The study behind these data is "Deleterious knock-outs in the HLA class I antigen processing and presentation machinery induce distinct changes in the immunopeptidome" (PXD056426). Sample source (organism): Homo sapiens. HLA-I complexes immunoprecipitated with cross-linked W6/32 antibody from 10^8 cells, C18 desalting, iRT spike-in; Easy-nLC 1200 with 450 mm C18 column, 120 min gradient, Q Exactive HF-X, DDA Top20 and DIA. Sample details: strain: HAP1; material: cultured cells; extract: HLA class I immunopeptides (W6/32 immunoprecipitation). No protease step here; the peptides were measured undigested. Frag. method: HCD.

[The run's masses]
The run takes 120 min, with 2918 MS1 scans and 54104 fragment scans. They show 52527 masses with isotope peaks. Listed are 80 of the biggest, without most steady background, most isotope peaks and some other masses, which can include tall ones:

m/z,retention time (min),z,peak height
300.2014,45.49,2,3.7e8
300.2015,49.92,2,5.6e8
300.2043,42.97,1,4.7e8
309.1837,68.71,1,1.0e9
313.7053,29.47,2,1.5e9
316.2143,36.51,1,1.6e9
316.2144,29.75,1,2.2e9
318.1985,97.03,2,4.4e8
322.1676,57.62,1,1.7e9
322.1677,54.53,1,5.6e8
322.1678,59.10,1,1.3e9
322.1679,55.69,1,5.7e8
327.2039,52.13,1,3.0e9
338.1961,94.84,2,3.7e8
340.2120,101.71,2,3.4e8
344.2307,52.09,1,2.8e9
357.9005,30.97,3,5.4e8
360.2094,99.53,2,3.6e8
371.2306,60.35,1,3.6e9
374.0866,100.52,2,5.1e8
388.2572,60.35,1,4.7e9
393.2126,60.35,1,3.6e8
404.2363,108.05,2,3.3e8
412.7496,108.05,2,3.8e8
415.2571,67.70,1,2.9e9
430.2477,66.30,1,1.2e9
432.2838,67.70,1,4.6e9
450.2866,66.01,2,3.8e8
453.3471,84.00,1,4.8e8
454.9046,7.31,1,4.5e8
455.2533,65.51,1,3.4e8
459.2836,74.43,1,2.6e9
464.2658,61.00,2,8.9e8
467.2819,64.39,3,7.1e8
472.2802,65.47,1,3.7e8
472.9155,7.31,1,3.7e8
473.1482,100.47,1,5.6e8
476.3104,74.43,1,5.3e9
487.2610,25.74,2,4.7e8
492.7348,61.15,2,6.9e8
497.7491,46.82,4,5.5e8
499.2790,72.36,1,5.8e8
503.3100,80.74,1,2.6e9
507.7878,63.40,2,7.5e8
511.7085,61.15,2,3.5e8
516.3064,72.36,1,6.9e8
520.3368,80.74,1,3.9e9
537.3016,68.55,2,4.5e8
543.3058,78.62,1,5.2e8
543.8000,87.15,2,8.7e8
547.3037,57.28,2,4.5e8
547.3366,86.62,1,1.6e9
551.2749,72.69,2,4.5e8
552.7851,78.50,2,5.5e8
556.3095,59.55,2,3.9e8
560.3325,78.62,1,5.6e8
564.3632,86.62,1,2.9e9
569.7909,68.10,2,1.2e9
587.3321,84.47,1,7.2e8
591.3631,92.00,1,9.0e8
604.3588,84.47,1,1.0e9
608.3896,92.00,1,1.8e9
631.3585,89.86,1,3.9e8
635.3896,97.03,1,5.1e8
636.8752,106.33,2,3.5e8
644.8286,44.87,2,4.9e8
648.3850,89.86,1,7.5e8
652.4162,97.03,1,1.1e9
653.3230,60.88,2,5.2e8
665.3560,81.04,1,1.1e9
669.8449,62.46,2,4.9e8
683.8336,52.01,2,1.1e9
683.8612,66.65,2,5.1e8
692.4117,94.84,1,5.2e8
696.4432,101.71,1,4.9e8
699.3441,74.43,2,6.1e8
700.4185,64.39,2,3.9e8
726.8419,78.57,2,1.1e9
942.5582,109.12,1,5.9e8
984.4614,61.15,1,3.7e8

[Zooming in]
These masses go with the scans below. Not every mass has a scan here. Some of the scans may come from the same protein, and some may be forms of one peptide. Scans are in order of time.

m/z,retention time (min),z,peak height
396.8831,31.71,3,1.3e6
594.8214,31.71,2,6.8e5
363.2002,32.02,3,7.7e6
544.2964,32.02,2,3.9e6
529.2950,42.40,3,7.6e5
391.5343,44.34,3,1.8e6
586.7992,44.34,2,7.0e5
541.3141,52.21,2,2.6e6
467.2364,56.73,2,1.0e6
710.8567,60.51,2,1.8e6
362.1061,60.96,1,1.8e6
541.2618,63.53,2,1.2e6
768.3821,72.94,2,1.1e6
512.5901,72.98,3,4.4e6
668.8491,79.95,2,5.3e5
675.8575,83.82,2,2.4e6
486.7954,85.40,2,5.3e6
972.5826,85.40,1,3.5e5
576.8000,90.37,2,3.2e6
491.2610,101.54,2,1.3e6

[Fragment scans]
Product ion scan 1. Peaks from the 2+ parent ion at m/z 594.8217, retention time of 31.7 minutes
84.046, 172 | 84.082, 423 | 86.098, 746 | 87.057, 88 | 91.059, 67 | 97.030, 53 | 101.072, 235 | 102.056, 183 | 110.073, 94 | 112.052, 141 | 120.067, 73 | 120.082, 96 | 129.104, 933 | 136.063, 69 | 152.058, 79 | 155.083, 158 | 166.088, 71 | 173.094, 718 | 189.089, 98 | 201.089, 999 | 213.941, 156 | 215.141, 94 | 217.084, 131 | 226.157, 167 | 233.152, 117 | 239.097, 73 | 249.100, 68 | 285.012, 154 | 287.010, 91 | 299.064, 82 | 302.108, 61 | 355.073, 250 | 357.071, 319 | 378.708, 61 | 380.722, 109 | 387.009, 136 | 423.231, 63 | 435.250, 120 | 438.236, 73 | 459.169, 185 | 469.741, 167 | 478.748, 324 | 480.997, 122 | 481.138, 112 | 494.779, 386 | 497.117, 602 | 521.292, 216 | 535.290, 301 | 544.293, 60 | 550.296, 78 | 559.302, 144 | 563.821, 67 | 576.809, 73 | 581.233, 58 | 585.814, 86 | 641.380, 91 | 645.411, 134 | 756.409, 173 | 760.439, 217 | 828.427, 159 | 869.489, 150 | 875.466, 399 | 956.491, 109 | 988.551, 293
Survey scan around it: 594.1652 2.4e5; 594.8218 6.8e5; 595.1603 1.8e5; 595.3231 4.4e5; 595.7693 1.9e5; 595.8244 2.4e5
Annotated peaks:
120.067  y1
233.152  y2
645.411  y5
760.439  y6
380.722  y6++
875.466  y7
438.236  y7++
988.551  y8
494.779  y8++
559.302  y9++
201.089  b2
828.427  b7
956.491  b8
478.748  b8++
535.290  b9++
102.056  y1-H2O
215.141  y2-H2O
550.296  y9-H2O++
469.741  b8-H2O++
173.094  a2
585.814  prec-H2O++
84.046  Imm-E-H2O
84.082  Imm-K-NH3
86.098  Imm-L/I
101.072  Imm-Q
Interpretation: AEIDDRKQLT
Match confidence: 0.99
Source protein: Regulation of nuclear pre-mRNA domain-containing protein 1A (RPRD1A, Q96P16)

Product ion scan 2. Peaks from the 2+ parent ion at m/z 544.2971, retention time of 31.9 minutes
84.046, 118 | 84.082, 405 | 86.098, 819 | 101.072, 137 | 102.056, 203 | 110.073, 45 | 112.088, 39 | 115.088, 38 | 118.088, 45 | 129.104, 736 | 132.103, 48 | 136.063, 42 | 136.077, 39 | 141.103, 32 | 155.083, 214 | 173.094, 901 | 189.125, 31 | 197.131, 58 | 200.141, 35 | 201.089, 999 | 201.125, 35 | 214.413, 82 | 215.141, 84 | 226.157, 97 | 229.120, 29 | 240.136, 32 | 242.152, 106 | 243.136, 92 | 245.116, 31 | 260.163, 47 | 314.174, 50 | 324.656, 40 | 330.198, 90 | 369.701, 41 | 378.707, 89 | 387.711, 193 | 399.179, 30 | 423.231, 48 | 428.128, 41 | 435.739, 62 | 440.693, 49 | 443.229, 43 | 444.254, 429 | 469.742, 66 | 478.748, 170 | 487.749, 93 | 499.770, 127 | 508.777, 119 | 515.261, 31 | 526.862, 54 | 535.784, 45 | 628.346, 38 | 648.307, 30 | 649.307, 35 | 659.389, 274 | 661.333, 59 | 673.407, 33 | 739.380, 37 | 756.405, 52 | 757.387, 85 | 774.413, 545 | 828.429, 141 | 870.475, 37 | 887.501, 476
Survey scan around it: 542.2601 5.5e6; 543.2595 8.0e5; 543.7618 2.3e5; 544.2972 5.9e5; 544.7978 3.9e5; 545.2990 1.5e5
Compared with scan 1, the neutral mass is about 101.05 Da lighter. The peaks in common include scan 1's b2, b7 and b8++. Moved by the same mass, divided by the ion's charge: that scan's y2 to 132.103 (y1 here), y6 to 659.389 (y5 here), y6++ to 330.198 (y5++ here), y7 to 774.413 (y6 here), y7++ to 387.711 (y6++ here).
Annotated peaks:
132.103  y1
260.163  y2
659.389  y5
330.198  y5++
774.413  y6
387.711  y6++
887.501  y7
444.254  y7++
508.777  y8++
201.089  b2
314.174  b3
828.429  b7
478.748  b8++
242.152  y2-H2O
243.136  y2-NH3
756.405  y6-H2O
757.387  y6-NH3
378.707  y6-H2O++
870.475  y7-NH3
435.739  y7-NH3++
499.770  y8-H2O++
469.742  b8-H2O++
173.094  a2
535.784  prec-NH3++
201.125  internal-ID-CO
229.120  internal-ID
515.261  internal-DDRK
84.046  Imm-E-H2O
84.082  Imm-K-NH3
86.098  Imm-L/I
101.072  Imm-Q
102.056  Imm-E
112.088  Imm-R-NH3
Interpretation: AEIDDRKQL
Match confidence: 0.99
Source protein: Regulation of nuclear pre-mRNA domain-containing protein 1A (RPRD1A, Q96P16)

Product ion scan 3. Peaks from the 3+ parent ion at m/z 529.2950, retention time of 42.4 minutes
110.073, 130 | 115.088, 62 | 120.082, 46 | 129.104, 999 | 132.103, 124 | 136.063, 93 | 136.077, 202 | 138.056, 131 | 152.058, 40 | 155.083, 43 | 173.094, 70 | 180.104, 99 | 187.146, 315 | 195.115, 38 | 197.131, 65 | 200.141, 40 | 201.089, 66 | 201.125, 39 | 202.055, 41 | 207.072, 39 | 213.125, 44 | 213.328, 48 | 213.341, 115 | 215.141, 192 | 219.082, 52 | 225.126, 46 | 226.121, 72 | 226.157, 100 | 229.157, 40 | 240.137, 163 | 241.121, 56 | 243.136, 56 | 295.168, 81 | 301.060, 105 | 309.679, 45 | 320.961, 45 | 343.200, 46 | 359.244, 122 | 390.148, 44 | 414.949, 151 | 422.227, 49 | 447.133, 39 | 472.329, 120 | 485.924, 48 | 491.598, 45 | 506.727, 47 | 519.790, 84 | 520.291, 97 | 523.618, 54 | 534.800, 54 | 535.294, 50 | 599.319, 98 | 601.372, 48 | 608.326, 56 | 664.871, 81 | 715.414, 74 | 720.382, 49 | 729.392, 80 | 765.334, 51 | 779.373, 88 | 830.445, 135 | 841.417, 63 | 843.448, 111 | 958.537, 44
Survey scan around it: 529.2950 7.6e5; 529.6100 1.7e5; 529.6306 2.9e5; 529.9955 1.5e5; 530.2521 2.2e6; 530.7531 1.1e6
Annotated peaks:
132.103  y1
359.244  y3
472.329  y4
601.372  y5
715.414  y6
830.445  y7
958.537  y8
608.326  y10++
664.871  y11++
729.392  y12++
534.800  y9-H2O++
535.294  y9-NH3++
599.319  y10-H2O++
720.382  y12-H2O++
240.137  b2-H2O
241.121  b2-NH3
523.618  prec-NH3+++
Interpretation: KEIEQKDNEIARL
Match confidence: 0.99
Source protein: Geminin (GMNN, O75496)

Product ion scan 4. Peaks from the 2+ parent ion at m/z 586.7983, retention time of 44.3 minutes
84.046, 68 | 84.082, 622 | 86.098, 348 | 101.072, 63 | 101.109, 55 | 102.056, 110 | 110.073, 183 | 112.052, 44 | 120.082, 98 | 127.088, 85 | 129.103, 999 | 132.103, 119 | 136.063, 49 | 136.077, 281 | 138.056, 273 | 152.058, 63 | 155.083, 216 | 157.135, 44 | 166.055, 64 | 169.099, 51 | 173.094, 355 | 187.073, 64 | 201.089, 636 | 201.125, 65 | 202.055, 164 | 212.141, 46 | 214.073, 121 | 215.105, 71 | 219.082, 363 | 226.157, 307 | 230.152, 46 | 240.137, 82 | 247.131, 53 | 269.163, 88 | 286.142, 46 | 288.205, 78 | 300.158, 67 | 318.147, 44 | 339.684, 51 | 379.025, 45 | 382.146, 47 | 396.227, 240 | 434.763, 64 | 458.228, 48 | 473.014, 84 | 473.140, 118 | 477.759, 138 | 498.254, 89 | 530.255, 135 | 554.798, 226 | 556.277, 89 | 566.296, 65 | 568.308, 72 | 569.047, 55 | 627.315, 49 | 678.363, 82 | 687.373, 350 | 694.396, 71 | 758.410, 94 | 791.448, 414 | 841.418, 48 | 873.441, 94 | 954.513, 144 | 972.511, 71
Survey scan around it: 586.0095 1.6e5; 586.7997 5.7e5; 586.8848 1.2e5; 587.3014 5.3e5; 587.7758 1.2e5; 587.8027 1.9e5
Annotated peaks:
132.103  y1
288.205  y2
566.296  y4
694.396  y5
791.448  y6
396.227  y6++
954.513  y7
477.759  y7++
219.082  b2
382.146  b3
155.083  b2-CH4SO
318.147  b3-CH4SO
554.798  prec-CH4SO++
84.082  Imm-K-NH3
86.098  Imm-L/I
101.109  Imm-K
136.077  Imm-Y
Interpretation: AM(+15.99)YPKYDRI
Match confidence: 0.99
Source protein: DNA replication licensing factor MCM2 (MCM2, P49736)

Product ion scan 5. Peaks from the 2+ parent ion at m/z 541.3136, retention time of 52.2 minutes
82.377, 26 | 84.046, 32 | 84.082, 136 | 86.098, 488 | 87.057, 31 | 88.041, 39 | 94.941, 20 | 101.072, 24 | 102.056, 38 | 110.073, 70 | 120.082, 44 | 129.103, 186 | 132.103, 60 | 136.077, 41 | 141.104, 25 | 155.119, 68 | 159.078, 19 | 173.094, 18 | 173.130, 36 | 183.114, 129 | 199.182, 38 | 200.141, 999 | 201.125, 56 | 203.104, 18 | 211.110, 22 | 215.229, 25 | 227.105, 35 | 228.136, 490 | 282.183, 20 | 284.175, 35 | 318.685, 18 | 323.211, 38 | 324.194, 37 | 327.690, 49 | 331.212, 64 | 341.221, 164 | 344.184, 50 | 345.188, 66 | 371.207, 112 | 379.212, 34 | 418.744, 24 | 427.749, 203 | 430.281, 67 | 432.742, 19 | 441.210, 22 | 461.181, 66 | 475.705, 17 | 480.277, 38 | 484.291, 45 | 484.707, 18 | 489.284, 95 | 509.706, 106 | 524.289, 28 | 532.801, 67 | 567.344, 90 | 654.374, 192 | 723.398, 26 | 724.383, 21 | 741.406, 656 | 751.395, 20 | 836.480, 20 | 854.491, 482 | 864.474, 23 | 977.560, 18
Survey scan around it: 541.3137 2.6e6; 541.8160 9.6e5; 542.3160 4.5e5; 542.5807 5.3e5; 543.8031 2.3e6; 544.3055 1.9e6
Annotated peaks:
331.212  y3
430.281  y4
567.344  y5
284.175  y5++
654.374  y6
327.690  y6++
741.406  y7
371.207  y7++
854.491  y8
427.749  y8++
484.291  y9++
228.136  b2
341.221  b3
318.685  y6-H2O++
723.398  y7-H2O
724.383  y7-NH3
836.480  y8-H2O
418.744  y8-H2O++
211.110  b2-NH3
323.211  b3-H2O
324.194  b3-NH3
87.057  a1
200.141  a2
532.801  prec-NH3++
173.130  internal-LS-CO
183.114  internal-LS-H2O
201.125  internal-LS
480.277  internal-SHVR
86.098  Imm-L/I
110.073  Imm-H
Interpretation: NLLSSHVRGV
Match confidence: 0.99
Source protein: Multifunctional methyltransferase subunit TRM112-like protein (TRMT112, Q9UI30)

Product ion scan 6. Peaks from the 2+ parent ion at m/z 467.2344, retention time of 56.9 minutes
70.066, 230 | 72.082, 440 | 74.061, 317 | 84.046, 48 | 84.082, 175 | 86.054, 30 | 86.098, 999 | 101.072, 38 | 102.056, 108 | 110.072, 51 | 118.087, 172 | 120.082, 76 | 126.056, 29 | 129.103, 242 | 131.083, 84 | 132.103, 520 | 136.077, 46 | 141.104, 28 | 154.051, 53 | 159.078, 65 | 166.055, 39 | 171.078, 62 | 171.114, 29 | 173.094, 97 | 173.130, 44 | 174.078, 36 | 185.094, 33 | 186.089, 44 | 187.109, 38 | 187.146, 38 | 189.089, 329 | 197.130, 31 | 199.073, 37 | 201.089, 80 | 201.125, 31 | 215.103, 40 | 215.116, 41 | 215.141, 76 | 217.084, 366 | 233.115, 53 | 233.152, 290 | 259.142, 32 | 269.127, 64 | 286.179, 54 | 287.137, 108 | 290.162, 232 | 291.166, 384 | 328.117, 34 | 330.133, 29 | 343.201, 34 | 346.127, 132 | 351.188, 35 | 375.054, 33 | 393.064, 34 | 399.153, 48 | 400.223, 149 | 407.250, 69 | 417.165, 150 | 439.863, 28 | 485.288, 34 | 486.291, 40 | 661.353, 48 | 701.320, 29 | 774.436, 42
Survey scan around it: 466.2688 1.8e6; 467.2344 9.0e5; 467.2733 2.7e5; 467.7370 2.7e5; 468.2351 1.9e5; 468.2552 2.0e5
Annotated peaks:
132.103  y1
233.152  y2
217.084  b2
346.127  b3
417.165  b4
701.320  b8
215.141  y2-H2O
286.179  y3-H2O
343.201  y4-H2O
400.223  y5-H2O
199.073  b2-H2O
328.117  b3-H2O
399.153  b4-H2O
189.089  a2
171.114  internal-AV
173.094  internal-AT
186.089  internal-GGA
201.089  internal-EA
287.137  internal-GGAT
330.133  internal-EEA
72.082  Imm-V
74.061  Imm-T
84.046  Imm-E-H2O
86.098  Imm-L/I
102.056  Imm-E
Interpretation: SEEAVGGATL
Match confidence: 0.99
Source protein: Protein deacetylase HDAC6 (HDAC6, Q9UBN7)

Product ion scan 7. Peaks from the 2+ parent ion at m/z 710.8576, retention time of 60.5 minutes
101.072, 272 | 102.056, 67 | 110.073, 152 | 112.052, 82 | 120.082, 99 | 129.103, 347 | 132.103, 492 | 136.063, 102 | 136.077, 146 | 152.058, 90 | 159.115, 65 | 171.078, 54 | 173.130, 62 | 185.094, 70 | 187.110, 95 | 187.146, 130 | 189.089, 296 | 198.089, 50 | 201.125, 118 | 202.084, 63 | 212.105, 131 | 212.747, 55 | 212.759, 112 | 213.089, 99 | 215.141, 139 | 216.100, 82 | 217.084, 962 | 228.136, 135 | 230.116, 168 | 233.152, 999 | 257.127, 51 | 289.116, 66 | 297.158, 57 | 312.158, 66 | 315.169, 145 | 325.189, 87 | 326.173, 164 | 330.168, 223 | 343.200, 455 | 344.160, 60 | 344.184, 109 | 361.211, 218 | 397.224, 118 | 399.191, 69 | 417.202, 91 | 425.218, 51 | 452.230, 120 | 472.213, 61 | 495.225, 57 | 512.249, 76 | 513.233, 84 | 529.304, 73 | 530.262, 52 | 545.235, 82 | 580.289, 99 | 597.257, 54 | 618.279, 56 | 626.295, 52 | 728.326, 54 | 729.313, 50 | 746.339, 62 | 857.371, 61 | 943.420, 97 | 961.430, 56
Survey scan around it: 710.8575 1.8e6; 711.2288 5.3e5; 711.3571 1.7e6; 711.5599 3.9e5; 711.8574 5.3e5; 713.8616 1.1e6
Annotated peaks:
132.103  y1
233.152  y2
361.211  y3
217.084  b2
330.168  b3
417.202  b4
618.279  b6
746.339  b7
961.430  b9
215.141  y2-H2O
343.200  y3-H2O
344.184  y3-NH3
529.304  y5-H2O
312.158  b3-H2O
399.191  b4-H2O
513.233  b5-H2O
728.326  b7-H2O
729.313  b7-NH3
857.371  b8-NH3
943.420  b9-H2O
189.089  a2
159.115  internal-SV-CO
173.130  internal-LS-CO
187.110  internal-SV
198.089  internal-SQ-H2O
201.125  internal-LS
202.084  internal-SN
212.105  internal-QT-H2O
216.100  internal-SQ
228.136  internal-VQ
230.116  internal-QT
257.127  internal-QQ
289.116  internal-SNS
297.158  internal-LSN-H2O
315.169  internal-LSN
344.160  internal-SQQ
101.072  Imm-Q
102.056  Imm-E
Interpretation: SELSNSQQSVQTL
Match confidence: 0.99
Source protein: Regulation of nuclear pre-mRNA domain-containing protein 1A (RPRD1A, Q96P16) (or a close relative)

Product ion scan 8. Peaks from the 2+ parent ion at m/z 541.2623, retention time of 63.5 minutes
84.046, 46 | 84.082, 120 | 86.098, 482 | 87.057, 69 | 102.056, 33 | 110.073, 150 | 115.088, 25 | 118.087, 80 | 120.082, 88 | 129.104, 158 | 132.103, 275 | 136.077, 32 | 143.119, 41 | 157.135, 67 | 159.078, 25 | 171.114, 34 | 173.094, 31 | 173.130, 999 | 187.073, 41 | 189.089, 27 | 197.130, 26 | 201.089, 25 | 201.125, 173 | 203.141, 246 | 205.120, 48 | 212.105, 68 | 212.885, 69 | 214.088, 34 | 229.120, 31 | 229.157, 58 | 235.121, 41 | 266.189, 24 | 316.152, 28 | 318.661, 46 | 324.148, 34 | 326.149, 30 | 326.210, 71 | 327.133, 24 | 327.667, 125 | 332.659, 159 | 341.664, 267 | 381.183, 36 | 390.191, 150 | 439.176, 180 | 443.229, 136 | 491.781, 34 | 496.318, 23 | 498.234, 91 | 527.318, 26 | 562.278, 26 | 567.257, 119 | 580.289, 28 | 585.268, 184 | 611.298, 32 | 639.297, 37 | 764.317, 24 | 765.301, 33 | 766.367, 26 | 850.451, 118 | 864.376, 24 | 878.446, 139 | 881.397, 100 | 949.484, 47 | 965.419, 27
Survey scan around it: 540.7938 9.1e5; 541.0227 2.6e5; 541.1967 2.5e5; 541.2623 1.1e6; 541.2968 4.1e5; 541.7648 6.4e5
Annotated peaks:
118.087  y1
443.229  y4
580.289  y5
766.367  y6
881.397  y7
201.125  b2
316.152  b3
639.297  b5
864.376  y7-NH3
173.130  a2
611.298  a5
326.149  internal-PNN
439.176  internal-DWH
86.098  Imm-L/I
87.057  Imm-N
110.073  Imm-H
Interpretation: SLDWHPNNV
Match confidence: 0.99
Source protein: Actin-related protein 2/3 complex subunit 1A (ARPC1A, Q92747) (or a close relative)

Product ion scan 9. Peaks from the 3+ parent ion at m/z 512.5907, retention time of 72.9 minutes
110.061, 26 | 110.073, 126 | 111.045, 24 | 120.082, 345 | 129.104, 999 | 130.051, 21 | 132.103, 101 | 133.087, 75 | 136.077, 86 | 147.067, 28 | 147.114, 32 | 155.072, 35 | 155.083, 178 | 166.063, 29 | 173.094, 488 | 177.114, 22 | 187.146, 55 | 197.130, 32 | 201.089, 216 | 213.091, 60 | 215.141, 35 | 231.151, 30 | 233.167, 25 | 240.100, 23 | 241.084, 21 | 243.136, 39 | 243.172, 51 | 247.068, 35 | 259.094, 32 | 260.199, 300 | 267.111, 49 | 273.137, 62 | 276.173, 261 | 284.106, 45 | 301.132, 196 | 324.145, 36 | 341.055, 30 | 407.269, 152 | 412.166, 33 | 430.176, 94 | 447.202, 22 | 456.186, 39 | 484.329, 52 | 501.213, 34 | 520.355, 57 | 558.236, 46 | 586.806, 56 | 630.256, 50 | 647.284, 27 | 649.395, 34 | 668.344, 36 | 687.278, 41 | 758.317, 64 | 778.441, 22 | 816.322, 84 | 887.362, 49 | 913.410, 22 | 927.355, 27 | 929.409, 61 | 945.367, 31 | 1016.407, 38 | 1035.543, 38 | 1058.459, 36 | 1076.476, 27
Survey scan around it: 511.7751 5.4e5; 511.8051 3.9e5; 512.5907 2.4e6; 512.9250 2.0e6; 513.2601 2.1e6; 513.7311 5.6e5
Annotated peaks:
132.103  y1
260.199  y2
407.269  y3
520.355  y4
649.395  y5
778.441  y6
1035.543  y8
586.806  y9++
668.344  y10++
201.089  b2
501.213  b4
630.256  b5
758.317  b6
887.362  b7
1016.407  b8
243.172  y2-NH3
173.094  a2
215.141  internal-EI-CO
241.084  internal-EE-H2O
243.136  internal-EI
259.094  internal-EE
267.111  internal-HE
273.137  internal-YH-CO
276.173  internal-FK
301.132  internal-YH
412.166  internal-EYH-H2O
430.176  internal-EYH
558.236  internal-YHEQ
110.073  Imm-H
120.082  Imm-F
136.077  Imm-Y
Interpretation: AEYHEQEEIFKL
Match confidence: 0.99
Source protein: Serine/threonine-protein kinase tousled-like 1 (TLK1, Q9UKI8) (or a close relative)

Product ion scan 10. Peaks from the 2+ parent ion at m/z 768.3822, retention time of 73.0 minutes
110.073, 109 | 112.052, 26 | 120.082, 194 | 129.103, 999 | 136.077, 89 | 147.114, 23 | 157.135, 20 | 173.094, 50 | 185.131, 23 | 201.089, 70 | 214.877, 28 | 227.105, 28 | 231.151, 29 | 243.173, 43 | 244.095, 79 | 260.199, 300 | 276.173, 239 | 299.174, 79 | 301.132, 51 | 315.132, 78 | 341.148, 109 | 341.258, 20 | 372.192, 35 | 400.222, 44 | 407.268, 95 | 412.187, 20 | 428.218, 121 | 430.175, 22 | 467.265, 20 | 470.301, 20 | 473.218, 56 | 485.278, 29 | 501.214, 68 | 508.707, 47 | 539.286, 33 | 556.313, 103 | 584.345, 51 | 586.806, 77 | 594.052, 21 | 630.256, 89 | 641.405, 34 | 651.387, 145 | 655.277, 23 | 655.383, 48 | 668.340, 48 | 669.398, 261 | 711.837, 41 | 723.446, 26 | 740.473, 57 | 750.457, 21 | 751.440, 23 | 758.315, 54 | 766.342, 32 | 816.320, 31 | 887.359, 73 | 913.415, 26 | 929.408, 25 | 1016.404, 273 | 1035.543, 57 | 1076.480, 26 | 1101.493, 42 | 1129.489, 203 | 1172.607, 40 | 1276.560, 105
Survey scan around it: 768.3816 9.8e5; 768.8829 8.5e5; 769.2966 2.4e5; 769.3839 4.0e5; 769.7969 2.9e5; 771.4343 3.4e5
The same neutral mass as scan 9, at another charge and at about the same time. Shared peaks include scan 9's b6, b7, b8, y2, y3, y8, y9++ and y10++.
Annotated peaks:
260.199  y2
407.268  y3
1035.543  y8
1172.607  y9
586.806  y9++
668.340  y10++
201.089  b2
501.214  b4
630.256  b5
758.315  b6
887.359  b7
1016.404  b8
508.707  b8++
1129.489  b9
1276.560  b10
243.173  y2-NH3
173.094  a2
473.218  a4
1101.493  a9
430.175  internal-EYH
110.073  Imm-H
120.082  Imm-F
136.077  Imm-Y
Interpretation: AEYHEQEEIFKL
Match confidence: 0.99
Source protein: Serine/threonine-protein kinase tousled-like 1 (TLK1, Q9UKI8) (or a close relative)

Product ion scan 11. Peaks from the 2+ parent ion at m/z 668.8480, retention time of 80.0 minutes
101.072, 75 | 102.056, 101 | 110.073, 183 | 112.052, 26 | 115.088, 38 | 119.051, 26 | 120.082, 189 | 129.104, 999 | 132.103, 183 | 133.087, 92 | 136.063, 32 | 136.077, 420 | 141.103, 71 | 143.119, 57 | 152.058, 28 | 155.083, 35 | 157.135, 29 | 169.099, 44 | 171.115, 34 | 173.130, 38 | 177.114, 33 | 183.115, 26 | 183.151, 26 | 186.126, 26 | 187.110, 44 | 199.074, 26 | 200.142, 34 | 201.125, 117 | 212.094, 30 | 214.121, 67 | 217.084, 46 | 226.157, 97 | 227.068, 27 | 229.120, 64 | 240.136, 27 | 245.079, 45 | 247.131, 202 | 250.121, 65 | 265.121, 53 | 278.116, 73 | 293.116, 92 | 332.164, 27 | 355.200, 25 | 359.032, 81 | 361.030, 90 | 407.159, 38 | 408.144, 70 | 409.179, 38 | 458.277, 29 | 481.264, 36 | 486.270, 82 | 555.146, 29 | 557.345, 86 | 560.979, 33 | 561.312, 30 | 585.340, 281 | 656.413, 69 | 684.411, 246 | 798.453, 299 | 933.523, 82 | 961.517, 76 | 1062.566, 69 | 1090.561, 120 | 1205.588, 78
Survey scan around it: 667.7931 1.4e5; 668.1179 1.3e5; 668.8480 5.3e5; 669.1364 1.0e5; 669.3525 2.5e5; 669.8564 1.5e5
Annotated peaks:
132.103  y1
247.131  y2
486.270  b4
585.340  b5
684.411  b6
798.453  b7
961.517  b8
481.264  b8++
1090.561  b9
1205.588  b10
229.120  y2-H2O
458.277  a4
557.345  a5
656.413  a6
933.523  a8
1062.566  a9
407.159  internal-NYE
408.144  internal-YED
102.056  Imm-E
136.077  Imm-Y
Interpretation: RESLVVNYEDL
Match confidence: 0.99
Source protein: DNA replication licensing factor MCM2 (MCM2, P49736)

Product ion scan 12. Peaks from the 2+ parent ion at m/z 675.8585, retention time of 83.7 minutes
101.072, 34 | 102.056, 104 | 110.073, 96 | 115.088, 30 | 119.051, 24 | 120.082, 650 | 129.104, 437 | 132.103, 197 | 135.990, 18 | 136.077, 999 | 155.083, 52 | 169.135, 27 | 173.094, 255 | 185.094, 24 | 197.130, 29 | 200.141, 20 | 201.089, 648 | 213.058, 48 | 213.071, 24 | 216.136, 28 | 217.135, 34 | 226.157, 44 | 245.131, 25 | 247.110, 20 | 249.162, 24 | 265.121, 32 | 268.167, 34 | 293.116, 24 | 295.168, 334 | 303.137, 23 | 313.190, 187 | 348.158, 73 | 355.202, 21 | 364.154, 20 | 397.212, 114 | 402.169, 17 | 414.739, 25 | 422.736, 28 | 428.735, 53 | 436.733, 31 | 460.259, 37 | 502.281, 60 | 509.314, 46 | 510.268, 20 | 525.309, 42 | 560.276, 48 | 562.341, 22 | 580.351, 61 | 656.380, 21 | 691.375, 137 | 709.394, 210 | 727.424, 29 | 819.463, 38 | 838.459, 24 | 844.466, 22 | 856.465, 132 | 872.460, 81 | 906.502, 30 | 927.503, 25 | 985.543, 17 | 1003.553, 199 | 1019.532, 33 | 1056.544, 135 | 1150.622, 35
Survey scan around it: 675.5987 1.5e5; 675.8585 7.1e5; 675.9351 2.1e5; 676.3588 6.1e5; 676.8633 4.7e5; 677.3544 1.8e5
Annotated peaks:
132.103  y1
295.168  y2
691.375  y6
819.463  y7
906.502  y8
1003.553  y9
502.281  y9++
1150.622  y10
201.089  b2
348.158  b3
856.465  b8
428.735  b8++
927.503  b9
1056.544  b10
985.543  y9-H2O
838.459  b8-H2O
173.094  a2
169.135  internal-PV-CO
185.094  internal-PS
197.130  internal-PV
216.136  internal-SK
217.135  internal-FP-CO
226.157  internal-KP
245.131  internal-FP
265.121  internal-EY-CO
268.167  internal-PVA
293.116  internal-EY
313.190  internal-PSK
364.154  internal-AEY
397.212  internal-PVAE
460.259  internal-FPSK
509.314  internal-PSKPV
560.276  internal-PVAEY
580.351  internal-PSKPVA
102.056  Imm-E
120.082  Imm-F
136.077  Imm-Y
Interpretation: AEFPSKPVAEYL
Match confidence: 0.99
Source protein: Transcription factor AP-2 gamma (TFAP2C, Q92754)

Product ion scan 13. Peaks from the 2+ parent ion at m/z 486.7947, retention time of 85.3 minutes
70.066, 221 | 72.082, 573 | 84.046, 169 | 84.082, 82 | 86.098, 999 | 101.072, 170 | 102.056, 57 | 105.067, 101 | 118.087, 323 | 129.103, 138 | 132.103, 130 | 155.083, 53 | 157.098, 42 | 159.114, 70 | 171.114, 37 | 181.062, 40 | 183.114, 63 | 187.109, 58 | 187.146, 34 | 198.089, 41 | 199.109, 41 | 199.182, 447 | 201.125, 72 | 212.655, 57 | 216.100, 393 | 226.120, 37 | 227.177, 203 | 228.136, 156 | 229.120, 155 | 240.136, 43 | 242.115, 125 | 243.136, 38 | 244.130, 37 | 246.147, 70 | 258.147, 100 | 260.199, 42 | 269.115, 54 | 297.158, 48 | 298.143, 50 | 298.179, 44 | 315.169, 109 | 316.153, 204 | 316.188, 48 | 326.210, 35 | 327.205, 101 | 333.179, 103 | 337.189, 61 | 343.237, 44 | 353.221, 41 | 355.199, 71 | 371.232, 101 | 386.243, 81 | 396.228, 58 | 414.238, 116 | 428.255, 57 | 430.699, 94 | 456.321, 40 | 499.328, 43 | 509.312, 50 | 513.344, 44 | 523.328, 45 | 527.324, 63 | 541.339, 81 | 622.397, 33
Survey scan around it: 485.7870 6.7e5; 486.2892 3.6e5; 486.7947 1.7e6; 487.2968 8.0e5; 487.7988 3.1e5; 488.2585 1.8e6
Annotated peaks:
118.087  y1
246.147  y2
333.179  y3
227.177  b2
371.232  b4
541.339  b6
228.136  y2-H2O
229.120  y2-NH3
315.169  y3-H2O
316.153  y3-NH3
414.238  y4-H2O
353.221  b4-H2O
523.328  b6-H2O
622.397  b7-H2O
199.182  a2
343.237  a4
513.344  a6
129.103  internal-GV-CO
157.098  internal-GV
159.114  internal-VS-CO
171.114  internal-GI
183.114  internal-LS-H2O
187.109  internal-VS
198.089  internal-SQ-H2O
201.125  internal-LS
216.100  internal-SQ
226.120  internal-GVS-H2O
240.136  internal-LSG-H2O
244.130  internal-GVS
258.147  internal-LSG
327.205  internal-GIGV
72.082  Imm-V
84.046  Imm-Q-NH3
86.098  Imm-L/I
101.072  Imm-Q
Interpretation: ILSGIGVSQV
Match confidence: 0.98
Source protein: Dolichyl-diphosphooligosaccharide--protein glycosyltransferase subunit STT3A (STT3A, P46977)

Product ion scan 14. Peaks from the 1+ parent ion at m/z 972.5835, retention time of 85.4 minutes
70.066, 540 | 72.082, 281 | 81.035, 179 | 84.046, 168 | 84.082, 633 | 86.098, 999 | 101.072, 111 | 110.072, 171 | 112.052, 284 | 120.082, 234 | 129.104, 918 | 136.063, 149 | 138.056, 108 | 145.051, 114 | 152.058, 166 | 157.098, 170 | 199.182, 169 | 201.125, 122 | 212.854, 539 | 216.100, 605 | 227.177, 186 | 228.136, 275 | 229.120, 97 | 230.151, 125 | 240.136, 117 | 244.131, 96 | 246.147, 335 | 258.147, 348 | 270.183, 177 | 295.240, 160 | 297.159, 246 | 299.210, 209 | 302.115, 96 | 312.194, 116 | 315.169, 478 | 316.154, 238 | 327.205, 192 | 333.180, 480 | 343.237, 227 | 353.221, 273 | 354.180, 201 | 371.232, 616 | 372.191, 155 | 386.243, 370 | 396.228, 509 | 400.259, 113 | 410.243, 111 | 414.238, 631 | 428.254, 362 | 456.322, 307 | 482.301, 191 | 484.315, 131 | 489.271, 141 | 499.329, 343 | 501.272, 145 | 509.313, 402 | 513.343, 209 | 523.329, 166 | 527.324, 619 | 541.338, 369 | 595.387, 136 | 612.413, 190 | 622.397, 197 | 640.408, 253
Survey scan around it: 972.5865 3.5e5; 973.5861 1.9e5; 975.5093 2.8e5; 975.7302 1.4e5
Same neutral mass as scan 13, at another charge and at about the same time. The peaks in common include that scan's b2, b4, b6, y2 and y3.
Annotated peaks:
246.147  y2
333.180  y3
489.271  y5
227.177  b2
371.232  b4
484.315  b5
541.338  b6
640.408  b7
228.136  y2-H2O
315.169  y3-H2O
414.238  y4-H2O
523.329  b6-H2O
622.397  b7-H2O
199.182  a2
343.237  a4
456.322  a5
513.343  a6
612.413  a7
240.136  internal-LSG-H2O
244.131  internal-GVS
258.147  internal-LSG
270.183  internal-IGV
327.205  internal-GIGV
372.191  internal-GVSQ
72.082  Imm-V
84.046  Imm-Q-NH3
86.098  Imm-L/I
101.072  Imm-Q
Interpretation: ILSGIGVSQV
Match confidence: 0.98
Source protein: Dolichyl-diphosphooligosaccharide--protein glycosyltransferase subunit STT3A (STT3A, P46977)

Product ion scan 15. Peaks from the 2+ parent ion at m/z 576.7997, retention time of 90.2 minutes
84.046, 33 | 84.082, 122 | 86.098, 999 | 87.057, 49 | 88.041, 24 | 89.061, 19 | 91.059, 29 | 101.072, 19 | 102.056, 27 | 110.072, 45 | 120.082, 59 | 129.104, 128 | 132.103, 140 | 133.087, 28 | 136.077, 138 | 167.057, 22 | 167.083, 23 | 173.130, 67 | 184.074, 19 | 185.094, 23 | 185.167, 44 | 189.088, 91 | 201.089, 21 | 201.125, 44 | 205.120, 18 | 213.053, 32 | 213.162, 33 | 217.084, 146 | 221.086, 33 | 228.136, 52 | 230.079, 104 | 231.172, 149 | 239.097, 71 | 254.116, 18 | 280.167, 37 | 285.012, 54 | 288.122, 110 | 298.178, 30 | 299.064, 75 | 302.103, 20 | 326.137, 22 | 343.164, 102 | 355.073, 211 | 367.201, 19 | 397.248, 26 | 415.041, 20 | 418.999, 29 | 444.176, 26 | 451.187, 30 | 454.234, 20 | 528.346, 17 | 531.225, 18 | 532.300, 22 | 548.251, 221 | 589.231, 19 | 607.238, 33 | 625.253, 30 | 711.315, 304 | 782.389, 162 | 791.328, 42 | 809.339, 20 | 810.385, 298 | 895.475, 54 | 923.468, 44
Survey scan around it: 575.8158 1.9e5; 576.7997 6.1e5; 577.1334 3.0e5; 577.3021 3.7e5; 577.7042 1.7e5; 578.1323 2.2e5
Annotated peaks:
132.103  y1
231.172  y2
528.346  y5
217.084  b2
288.122  b3
451.187  b4
625.253  b6
809.339  b8
213.162  y2-H2O
607.238  b6-H2O
791.328  b8-H2O
189.088  a2
280.167  internal-PSI-H2O
298.178  internal-PSI
397.248  internal-PSIV
84.046  Imm-E-H2O
86.098  Imm-L/I
102.056  Imm-E
136.077  Imm-Y
Interpretation: SEAYSSPSIVL
Match confidence: 0.99
Source protein: Dolichyl-diphosphooligosaccharide--protein glycosyltransferase subunit STT3A (STT3A, P46977)

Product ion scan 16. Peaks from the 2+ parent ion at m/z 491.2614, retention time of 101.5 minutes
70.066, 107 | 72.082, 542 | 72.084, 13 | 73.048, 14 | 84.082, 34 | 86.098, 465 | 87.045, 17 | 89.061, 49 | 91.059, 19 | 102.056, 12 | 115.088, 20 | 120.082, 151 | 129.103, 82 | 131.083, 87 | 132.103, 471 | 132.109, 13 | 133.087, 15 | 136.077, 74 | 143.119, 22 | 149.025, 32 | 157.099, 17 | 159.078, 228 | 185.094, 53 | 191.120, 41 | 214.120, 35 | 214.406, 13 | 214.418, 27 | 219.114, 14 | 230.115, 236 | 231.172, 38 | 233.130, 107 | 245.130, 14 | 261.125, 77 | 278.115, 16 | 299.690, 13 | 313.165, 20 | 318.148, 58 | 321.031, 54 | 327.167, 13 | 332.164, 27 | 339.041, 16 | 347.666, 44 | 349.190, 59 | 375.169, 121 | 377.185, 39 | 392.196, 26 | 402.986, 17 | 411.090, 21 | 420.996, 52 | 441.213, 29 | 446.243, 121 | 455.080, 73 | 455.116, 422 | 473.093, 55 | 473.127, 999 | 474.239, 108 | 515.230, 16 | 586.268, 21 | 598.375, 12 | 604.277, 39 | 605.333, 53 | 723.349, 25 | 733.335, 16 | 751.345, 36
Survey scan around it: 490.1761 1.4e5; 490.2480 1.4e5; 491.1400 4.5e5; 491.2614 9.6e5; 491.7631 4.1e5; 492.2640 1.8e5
Annotated peaks:
132.103  y1
231.172  y2
605.333  y6
159.078  b2
230.115  b3
377.185  b4
474.239  b5
751.345  b8
733.335  b8-H2O
131.083  a2
349.190  a4
446.243  a5
723.349  a8
129.103  internal-GV-CO
157.099  internal-GV
191.120  internal-AF-CO
214.120  internal-GGV
219.114  internal-AF
233.130  internal-PY-CO
245.130  internal-FP
261.125  internal-PY
278.115  internal-YGG
318.148  internal-PYG
375.169  internal-PYGG
70.066  Imm-P
72.082  Imm-V
86.098  Imm-L/I
120.082  Imm-F
136.077  Imm-Y
Interpretation: SAAFPYGGVL
Match confidence: 0.99
Source protein: E3 ubiquitin-protein ligase RFWD3 (RFWD3, Q6PCD5)

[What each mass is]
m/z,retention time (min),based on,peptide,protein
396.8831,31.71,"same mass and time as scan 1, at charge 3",AEIDDRKQLT,RPRD1A
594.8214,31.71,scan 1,AEIDDRKQLT,RPRD1A
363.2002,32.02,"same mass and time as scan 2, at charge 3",AEIDDRKQL,RPRD1A
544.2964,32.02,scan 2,AEIDDRKQL,RPRD1A
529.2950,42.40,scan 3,KEIEQKDNEIARL,GMNN
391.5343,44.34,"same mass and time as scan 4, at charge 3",AM(+15.99)YPKYDRI,MCM2
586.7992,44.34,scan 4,AM(+15.99)YPKYDRI,MCM2
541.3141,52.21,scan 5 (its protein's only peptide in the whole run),NLLSSHVRGV,TRMT112 (rests on one peptide)
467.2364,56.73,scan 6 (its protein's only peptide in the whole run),SEEAVGGATL,HDAC6 (rests on one peptide)
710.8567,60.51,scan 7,SELSNSQQSVQTL,RPRD1A (or a close relative)
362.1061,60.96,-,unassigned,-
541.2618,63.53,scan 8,SLDWHPNNV,ARPC1A (or a close relative)
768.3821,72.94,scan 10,AEYHEQEEIFKL,TLK1 (or a close relative)
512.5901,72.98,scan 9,AEYHEQEEIFKL,TLK1 (or a close relative)
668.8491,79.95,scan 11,RESLVVNYEDL,MCM2
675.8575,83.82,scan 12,AEFPSKPVAEYL,TFAP2C
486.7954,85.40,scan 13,ILSGIGVSQV,STT3A
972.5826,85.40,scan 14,ILSGIGVSQV,STT3A
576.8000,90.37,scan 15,SEAYSSPSIVL,STT3A
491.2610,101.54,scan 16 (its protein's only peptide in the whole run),SAAFPYGGVL,RFWD3 (rests on one peptide)

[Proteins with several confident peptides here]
- Scans 1, 2 and 7: 3 peptides of Regulation of nuclear pre-mRNA domain-containing protein 1A (RPRD1A, Q96P16). These scans cover residues 14-26 and 232-241 of its 312 residues. 1 of the peptides could also come from a close relative.
- Scans 4 and 11: 2 peptides of DNA replication licensing factor MCM2 (MCM2, P49736). These scans cover residues 227-237 and 269-277 of its 904 residues.
- Scans 13, 14 and 15: 2 peptides of Dolichyl-diphosphooligosaccharide--protein glycosyltransferase subunit STT3A (STT3A, P46977). These scans cover residues 416-425 and 480-490 of its 705 residues.